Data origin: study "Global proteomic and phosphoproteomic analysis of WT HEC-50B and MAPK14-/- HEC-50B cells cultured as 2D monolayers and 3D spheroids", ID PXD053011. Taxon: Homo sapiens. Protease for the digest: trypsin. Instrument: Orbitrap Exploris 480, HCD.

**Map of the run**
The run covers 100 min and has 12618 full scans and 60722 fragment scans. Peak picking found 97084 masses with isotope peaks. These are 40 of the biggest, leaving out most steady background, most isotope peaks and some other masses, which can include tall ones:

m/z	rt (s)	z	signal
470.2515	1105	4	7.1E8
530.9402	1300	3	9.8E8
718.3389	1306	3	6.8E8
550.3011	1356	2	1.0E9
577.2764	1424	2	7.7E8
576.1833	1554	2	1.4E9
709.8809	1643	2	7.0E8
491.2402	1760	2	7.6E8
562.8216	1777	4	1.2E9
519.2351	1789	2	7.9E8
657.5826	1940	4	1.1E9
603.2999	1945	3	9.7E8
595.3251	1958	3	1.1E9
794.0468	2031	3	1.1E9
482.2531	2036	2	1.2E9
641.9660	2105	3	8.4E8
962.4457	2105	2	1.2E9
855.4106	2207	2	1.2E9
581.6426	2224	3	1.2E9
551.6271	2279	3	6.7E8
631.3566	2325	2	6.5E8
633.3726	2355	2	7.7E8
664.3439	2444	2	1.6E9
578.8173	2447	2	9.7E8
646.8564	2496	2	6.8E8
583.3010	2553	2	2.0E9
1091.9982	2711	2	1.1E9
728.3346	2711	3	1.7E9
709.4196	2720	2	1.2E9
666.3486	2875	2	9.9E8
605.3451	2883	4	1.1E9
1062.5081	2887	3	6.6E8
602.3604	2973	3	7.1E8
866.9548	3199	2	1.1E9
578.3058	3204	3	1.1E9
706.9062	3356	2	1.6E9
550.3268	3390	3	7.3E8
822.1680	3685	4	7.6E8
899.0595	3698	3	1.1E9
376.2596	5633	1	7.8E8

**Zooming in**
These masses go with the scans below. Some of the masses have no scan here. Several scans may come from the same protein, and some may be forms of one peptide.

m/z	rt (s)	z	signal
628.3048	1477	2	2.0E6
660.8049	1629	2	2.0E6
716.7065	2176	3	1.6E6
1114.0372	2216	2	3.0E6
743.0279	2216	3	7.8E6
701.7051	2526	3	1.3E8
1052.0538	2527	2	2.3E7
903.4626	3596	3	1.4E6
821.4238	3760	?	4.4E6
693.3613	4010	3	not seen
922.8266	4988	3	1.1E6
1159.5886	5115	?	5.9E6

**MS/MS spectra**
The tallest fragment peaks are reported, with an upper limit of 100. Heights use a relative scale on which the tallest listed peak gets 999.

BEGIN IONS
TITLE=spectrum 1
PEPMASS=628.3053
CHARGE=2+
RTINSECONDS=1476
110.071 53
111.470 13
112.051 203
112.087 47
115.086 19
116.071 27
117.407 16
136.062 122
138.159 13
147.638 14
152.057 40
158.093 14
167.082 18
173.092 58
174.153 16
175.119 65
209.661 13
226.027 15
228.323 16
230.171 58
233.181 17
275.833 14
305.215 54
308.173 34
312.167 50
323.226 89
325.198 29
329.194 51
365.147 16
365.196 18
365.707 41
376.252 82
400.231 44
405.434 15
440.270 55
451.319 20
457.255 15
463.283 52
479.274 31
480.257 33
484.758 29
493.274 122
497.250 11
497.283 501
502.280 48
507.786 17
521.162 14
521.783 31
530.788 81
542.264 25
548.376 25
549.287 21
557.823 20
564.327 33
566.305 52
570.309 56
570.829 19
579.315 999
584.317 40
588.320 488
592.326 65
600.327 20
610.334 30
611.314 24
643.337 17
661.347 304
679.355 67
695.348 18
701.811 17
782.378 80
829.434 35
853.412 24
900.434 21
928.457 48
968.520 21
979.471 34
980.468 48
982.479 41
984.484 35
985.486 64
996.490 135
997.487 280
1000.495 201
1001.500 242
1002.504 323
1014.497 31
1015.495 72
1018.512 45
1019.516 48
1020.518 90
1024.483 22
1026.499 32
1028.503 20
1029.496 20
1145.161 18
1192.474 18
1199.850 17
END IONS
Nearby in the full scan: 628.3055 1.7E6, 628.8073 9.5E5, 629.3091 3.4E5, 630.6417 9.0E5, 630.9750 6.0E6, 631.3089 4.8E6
ID: [TMTpro]-ASES[Phospho]PARGP 99%
Peak identities: 116.07 is y(1), 173.09 is y(2), 329.19 is y(3), 400.23 is y(4), 497.28 is y(5), 376.25 is b(1), 463.28 is b(2), 592.33 is b(3), 542.26 is b(7)^2, 312.17 is y(3)-NH3, 480.26 is y(5)-NH3, 566.31 is y(6)-H3PO4, 695.35 is y(7)-H3PO4, 782.38 is y(8)-H3PO4, 661.35 is b(4)-H3PO4, 829.43 is b(6)-H3PO4, 493.27 is b(7)-H3PO4^2, 521.78 is b(8)-H3PO4^2, 564.33 is a(3), 579.32 is prec-H3PO4^2, 325.20 is int PAR, 112.09 is immonium R-NH3, 305.22 is whole tag

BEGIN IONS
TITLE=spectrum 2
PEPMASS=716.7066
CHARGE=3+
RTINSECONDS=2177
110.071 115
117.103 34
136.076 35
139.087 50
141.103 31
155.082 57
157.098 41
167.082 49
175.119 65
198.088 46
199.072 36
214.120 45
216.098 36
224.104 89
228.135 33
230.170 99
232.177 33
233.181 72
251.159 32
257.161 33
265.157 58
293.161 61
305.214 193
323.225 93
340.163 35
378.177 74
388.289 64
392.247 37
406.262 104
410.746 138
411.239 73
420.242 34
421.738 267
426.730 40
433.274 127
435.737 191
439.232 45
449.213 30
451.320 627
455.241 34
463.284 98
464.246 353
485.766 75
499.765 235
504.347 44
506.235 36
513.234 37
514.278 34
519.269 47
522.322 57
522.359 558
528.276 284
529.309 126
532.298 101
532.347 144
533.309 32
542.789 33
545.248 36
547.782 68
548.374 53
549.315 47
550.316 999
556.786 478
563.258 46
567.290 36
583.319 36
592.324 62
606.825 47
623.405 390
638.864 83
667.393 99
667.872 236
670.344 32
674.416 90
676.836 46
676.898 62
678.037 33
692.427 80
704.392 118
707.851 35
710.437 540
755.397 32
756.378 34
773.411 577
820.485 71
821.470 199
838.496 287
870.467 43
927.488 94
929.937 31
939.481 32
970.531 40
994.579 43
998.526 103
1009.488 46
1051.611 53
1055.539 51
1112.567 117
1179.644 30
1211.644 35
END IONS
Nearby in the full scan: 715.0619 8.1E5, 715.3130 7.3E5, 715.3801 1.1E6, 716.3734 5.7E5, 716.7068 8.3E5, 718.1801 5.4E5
ID: [TMTpro]-TGSPGS[Phospho]PGAGGVQSTAK[TMTpro] selected as M+1 99%
Peak identities: 451.32 is y(1), 522.36 is y(2), 623.41 is y(3), 710.44 is y(4), 838.50 is y(5), 994.58 is y(7), 1051.61 is y(8), 638.86 is y(11)^2, 406.26 is b(1), 463.28 is b(2), 550.32 is b(3), 704.39 is b(5), 504.35 is y(2)-H2O, 692.43 is y(4)-H2O, 820.49 is y(5)-H2O, 821.47 is y(5)-NH3, 410.75 is y(5)-H2O^2, 411.24 is y(5)-NH3^2, 773.41 is b(6)-H3PO4, 870.47 is b(7)-H3PO4, 927.49 is b(8)-H3PO4, 998.53 is b(9)-H3PO4, 1055.54 is b(10)-H3PO4, 1112.57 is b(11)-H3PO4, 1211.64 is b(12)-H3PO4, 522.32 is a(3), 155.08 is int PG, 157.10 is int GV, 198.09 is int QS-H2O, 214.12 is int GGV, 216.10 is int QS, 228.14 is int VQ, 340.16 is int PGAGG, 439.23 is int PGAGGV, 305.21 is whole tag

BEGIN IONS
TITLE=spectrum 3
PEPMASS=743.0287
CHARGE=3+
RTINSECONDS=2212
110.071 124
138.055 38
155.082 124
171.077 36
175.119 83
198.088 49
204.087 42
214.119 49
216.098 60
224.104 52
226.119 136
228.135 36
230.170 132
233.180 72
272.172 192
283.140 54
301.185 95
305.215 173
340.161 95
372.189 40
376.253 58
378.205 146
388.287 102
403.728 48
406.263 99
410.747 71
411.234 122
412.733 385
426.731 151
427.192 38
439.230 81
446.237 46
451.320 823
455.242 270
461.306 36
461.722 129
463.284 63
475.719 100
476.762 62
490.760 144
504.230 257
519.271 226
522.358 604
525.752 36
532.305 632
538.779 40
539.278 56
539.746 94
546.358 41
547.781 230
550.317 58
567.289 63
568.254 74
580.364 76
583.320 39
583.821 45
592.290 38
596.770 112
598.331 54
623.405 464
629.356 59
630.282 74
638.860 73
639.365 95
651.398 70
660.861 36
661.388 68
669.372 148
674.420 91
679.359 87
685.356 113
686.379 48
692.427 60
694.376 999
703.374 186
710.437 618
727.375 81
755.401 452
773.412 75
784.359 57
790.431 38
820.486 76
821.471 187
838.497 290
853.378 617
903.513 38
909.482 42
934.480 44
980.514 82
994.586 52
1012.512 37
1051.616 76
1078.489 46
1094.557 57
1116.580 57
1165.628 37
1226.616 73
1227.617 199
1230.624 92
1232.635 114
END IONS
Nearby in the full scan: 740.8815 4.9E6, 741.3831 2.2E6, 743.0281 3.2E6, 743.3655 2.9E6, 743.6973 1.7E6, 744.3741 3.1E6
ID: [TMTpro]-TGS[Phospho]PGS[Phospho]PGAGGVQSTAK[TMTpro] 99%
Peak identities: 451.32 is y(1), 522.36 is y(2), 623.41 is y(3), 710.44 is y(4), 838.50 is y(5), 994.59 is y(7), 1051.62 is y(8), 638.86 is y(11)^2, 406.26 is b(1), 463.28 is b(2), 630.28 is b(3), 784.36 is b(5), 692.43 is y(4)-H2O, 820.49 is y(5)-H2O, 821.47 is y(5)-NH3, 410.75 is y(5)-H2O^2, 411.23 is y(5)-NH3^2, 532.31 is b(3)-H3PO4, 629.36 is b(4)-H3PO4, 686.38 is b(5)-H3PO4, 853.38 is b(6)-H3PO4, 1078.49 is b(9)-H3PO4, 214.12 is int GGV, 226.12 is int PGA, 283.14 is int PGAG, 340.16 is int PGAGG, 372.19 is int GVQS, 439.23 is int PGAGGV, 305.22 is whole tag, 639.37 is y(11)^2 isotope

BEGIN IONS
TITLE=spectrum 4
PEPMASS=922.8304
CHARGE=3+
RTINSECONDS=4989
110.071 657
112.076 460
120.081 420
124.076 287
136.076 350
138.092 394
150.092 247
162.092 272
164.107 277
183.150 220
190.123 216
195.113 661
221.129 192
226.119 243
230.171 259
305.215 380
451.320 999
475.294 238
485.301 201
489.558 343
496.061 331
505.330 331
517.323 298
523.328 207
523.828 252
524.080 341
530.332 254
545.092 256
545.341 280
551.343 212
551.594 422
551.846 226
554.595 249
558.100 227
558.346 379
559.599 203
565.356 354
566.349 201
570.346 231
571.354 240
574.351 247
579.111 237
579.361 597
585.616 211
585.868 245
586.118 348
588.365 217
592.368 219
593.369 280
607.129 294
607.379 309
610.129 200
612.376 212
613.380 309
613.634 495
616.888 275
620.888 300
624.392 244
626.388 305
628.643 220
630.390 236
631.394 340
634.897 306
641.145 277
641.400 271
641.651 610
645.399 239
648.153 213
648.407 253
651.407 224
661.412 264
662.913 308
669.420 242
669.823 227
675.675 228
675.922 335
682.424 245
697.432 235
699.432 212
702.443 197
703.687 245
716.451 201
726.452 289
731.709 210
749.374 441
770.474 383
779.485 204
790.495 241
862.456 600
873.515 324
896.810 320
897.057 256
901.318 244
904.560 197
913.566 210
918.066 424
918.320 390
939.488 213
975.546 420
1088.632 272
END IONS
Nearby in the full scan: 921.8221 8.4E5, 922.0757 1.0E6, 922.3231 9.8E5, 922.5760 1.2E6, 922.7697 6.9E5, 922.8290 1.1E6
ID: [TMTpro]-SNNEIILVLQHFDNC[Carbamidomethyl]VDK[TMTpro] 90%
Peak identities: 451.32 is y(1), 566.35 is y(2), 939.49 is y(5), 669.82 is y(8)^2, 749.37 is b(4), 862.46 is b(5), 975.55 is b(6), 1088.63 is b(7), 110.07 is immonium H, 120.08 is immonium F, 305.22 is whole tag

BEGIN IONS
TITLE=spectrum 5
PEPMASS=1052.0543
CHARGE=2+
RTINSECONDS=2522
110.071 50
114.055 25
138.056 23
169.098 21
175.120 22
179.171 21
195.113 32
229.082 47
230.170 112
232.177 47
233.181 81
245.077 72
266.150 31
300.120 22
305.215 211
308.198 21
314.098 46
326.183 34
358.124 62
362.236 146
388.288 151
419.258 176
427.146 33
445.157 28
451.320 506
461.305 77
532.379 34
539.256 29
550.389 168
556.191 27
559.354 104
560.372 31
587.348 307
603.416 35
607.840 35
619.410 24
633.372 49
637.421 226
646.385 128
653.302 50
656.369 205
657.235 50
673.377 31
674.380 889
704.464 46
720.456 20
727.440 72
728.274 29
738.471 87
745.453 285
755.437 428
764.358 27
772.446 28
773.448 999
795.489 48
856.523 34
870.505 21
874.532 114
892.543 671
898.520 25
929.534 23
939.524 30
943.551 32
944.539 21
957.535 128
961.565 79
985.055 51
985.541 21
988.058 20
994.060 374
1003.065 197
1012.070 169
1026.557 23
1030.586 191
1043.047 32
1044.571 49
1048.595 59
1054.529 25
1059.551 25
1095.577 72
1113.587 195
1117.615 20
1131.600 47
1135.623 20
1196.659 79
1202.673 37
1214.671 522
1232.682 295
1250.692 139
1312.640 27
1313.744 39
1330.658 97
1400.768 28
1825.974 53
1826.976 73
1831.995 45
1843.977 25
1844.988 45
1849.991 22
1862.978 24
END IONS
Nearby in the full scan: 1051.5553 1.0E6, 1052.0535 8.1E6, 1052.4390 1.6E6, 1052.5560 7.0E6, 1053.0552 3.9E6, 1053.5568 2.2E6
ID: [TMTpro]-GGPASVPSSS[Phospho]PGTSVK[TMTpro] 99%
Peak identities: 451.32 is y(1), 550.39 is y(2), 637.42 is y(3), 738.47 is y(4), 795.49 is y(5), 892.54 is y(6), 1059.55 is y(7), 1330.66 is y(10), 362.24 is b(1), 419.26 is b(2), 587.35 is b(4), 674.38 is b(5), 773.45 is b(6), 870.51 is b(7), 957.54 is b(8), 1044.57 is b(9), 532.38 is y(2)-H2O, 619.41 is y(3)-H2O, 720.46 is y(4)-H2O, 874.53 is y(6)-H2O, 961.57 is y(7)-H3PO4, 1048.60 is y(8)-H3PO4, 1135.62 is y(9)-H3PO4, 1232.68 is y(10)-H3PO4, 1312.64 is y(10)-H2O, 656.37 is b(5)-H2O, 755.44 is b(6)-H2O, 939.52 is b(8)-H2O, 1026.56 is b(9)-H2O, 1113.59 is b(10)-H3PO4, 559.35 is a(4), 646.39 is a(5), 745.45 is a(6), 929.53 is a(8), 1003.07 is prec-H3PO4^2, 1043.05 is prec-H2O^2, 169.10 is int PA, 305.22 is whole tag

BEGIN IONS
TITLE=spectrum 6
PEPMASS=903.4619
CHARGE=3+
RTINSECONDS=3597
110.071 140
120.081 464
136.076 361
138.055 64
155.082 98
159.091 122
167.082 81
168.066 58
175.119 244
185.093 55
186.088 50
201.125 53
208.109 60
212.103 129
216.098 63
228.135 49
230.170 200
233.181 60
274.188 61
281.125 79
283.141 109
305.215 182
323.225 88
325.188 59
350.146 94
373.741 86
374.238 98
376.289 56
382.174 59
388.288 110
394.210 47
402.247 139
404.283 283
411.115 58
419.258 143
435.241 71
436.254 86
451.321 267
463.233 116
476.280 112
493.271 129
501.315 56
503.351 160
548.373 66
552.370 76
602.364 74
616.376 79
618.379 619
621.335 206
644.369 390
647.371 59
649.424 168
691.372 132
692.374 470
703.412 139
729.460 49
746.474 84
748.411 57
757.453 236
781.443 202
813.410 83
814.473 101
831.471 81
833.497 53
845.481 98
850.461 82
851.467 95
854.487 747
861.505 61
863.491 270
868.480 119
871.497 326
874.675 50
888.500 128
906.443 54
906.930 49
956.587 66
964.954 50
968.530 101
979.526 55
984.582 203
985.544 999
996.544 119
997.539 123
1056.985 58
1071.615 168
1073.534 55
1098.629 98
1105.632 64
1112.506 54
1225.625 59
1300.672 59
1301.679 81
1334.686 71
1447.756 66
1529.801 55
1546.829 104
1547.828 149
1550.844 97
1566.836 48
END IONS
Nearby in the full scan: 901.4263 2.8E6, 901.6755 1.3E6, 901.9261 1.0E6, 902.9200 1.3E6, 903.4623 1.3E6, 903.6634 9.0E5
ID: [TMTpro]-NGPALGGLSC[Carbamidomethyl]S[Phospho]PNLPGQTTVQVR selected as M+1 98%
Peak identities: 175.12 is y(1), 274.19 is y(2), 402.25 is y(3), 501.32 is y(4), 602.36 is y(5), 703.41 is y(6), 831.47 is y(7), 888.50 is y(8), 985.54 is y(9), 493.27 is y(9)^2, 1098.63 is y(10), 419.26 is b(1), 476.28 is b(2), 644.37 is b(4), 757.45 is b(5), 814.47 is b(6), 871.50 is b(7), 984.58 is b(8), 1071.62 is b(9), 813.41 is y(15)-H3PO4^2, 1300.67 is b(11)-H3PO4, 616.38 is a(4), 729.46 is a(5), 956.59 is a(8), 228.14 is int LGG, 283.14 is int PGQ, 325.19 is int PNL, 305.22 is whole tag, 1301.68 is b(11)-H3PO4 isotope

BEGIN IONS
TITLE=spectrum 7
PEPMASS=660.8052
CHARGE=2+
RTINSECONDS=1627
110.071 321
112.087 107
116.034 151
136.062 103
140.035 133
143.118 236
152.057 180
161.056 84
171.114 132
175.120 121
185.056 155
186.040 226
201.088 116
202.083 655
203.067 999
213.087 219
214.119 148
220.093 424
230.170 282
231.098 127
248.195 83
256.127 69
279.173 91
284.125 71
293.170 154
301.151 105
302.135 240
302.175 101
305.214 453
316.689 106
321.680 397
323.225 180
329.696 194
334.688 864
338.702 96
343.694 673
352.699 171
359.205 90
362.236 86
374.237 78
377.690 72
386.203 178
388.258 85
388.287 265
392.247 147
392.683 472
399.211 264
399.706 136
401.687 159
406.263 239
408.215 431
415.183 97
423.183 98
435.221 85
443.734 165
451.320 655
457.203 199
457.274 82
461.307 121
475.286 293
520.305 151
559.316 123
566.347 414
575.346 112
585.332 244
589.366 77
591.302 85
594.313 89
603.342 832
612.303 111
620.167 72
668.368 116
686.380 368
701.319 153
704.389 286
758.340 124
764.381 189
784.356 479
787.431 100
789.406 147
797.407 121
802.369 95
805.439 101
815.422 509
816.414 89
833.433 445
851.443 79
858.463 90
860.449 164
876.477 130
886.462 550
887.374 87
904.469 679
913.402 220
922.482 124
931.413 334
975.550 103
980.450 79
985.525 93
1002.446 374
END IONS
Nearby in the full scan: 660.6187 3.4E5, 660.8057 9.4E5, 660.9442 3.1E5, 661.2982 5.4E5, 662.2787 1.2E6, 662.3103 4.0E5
ID: [TMTpro]-TS[Phospho]QTEAVNS 99%
Peak identities: 220.09 is y(2), 406.26 is b(1), 701.32 is b(3), 802.37 is b(4), 931.41 is b(5), 1002.45 is b(6), 202.08 is y(2)-H2O, 203.07 is y(2)-NH3, 301.15 is y(3)-H2O, 302.14 is y(3)-NH3, 475.29 is b(2)-H3PO4, 603.34 is b(3)-H3PO4, 704.39 is b(4)-H3PO4, 784.36 is b(4)-H2O, 833.43 is b(5)-H3PO4, 913.40 is b(5)-H2O, 904.47 is b(6)-H3PO4, 305.21 is whole tag

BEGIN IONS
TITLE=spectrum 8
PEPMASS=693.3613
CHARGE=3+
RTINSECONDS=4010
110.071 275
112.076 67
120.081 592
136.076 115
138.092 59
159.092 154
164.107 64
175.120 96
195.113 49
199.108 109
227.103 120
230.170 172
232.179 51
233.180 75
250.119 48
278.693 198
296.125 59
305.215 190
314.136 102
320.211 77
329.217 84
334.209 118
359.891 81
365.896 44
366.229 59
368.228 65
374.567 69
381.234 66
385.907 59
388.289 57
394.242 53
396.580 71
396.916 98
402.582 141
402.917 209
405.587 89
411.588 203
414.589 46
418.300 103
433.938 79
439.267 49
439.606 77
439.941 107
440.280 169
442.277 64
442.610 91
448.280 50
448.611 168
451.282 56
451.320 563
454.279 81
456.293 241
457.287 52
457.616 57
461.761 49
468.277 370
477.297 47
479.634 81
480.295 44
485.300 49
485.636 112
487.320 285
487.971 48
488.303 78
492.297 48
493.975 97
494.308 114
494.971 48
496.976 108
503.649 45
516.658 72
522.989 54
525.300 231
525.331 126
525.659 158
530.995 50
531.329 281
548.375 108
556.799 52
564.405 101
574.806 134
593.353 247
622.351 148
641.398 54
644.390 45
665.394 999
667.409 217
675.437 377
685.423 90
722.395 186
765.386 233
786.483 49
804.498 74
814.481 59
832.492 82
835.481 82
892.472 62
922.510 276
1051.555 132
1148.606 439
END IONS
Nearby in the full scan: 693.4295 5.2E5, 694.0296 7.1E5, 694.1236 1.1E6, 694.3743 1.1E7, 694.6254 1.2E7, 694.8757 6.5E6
ID: [TMTpro]-LS[Phospho]PTFPESIEHPLAR 98%
Peak identities: 175.12 is y(1), 456.29 is y(4), 593.35 is y(5), 722.40 is y(6), 835.48 is y(7), 922.51 is y(8), 461.76 is y(8)^2, 1051.56 is y(9), 1148.61 is y(10), 574.81 is y(10)^2, 418.30 is b(1), 439.27 is y(4)-NH3, 487.32 is b(2)-H3PO4, 685.42 is b(4)-H3PO4, 765.39 is b(4)-H2O, 832.49 is b(5)-H3PO4, 296.13 is int PES-H2O, 314.14 is int PES, 110.07 is immonium H, 120.08 is immonium F, 305.22 is whole tag

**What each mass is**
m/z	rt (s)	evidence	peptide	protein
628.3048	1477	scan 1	[TMTpro]-ASES[Phospho]PARGP	DYNC1LI2
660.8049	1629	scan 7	[TMTpro]-TS[Phospho]QTEAVNS	SPATS2
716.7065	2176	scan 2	[TMTpro]-TGSPGS[Phospho]PGAGGVQSTAK[TMTpro] selected as M+1	DYNC1LI2
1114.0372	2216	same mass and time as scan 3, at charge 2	[TMTpro]-TGS[Phospho]PGS[Phospho]PGAGGVQSTAK[TMTpro]	DYNC1LI2
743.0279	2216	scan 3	[TMTpro]-TGS[Phospho]PGS[Phospho]PGAGGVQSTAK[TMTpro]	DYNC1LI2
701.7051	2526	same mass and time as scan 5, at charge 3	[TMTpro]-GGPASVPSSS[Phospho]PGTSVK[TMTpro]	DYNC1LI2
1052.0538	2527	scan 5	[TMTpro]-GGPASVPSSS[Phospho]PGTSVK[TMTpro]	DYNC1LI2
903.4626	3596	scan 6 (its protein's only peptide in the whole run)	[TMTpro]-NGPALGGLSC[Carbamidomethyl]S[Phospho]PNLPGQTTVQVR selected as M+1	MEX3C (rests on one peptide)
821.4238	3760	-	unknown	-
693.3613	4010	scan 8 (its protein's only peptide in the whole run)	[TMTpro]-LS[Phospho]PTFPESIEHPLAR	MEX3C (rests on one peptide)
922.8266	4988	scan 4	[TMTpro]-SNNEIILVLQHFDNC[Carbamidomethyl]VDK[TMTpro]	SPATS2
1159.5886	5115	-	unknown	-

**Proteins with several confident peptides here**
- Scans 1, 2, 3 and 5: 3 peptides of Cytoplasmic dynein 1 light intermediate chain 2 (DYNC1LI2, O43237). These scans cover residues 380-388, 398-413 and 441-457 of its 492 residues.
- Scans 4 and 7: 2 peptides of Spermatogenesis-associated serine-rich protein 2 (SPATS2, Q86XZ4). These scans cover residues 47-64 and 537-545 of its 545 residues.
- Scans 6 and 8: 2 peptides of RNA-binding E3 ubiquitin-protein ligase MEX3C (MEX3C, Q5U5Q3). These scans cover residues 310-332 and 544-558 of its 659 residues.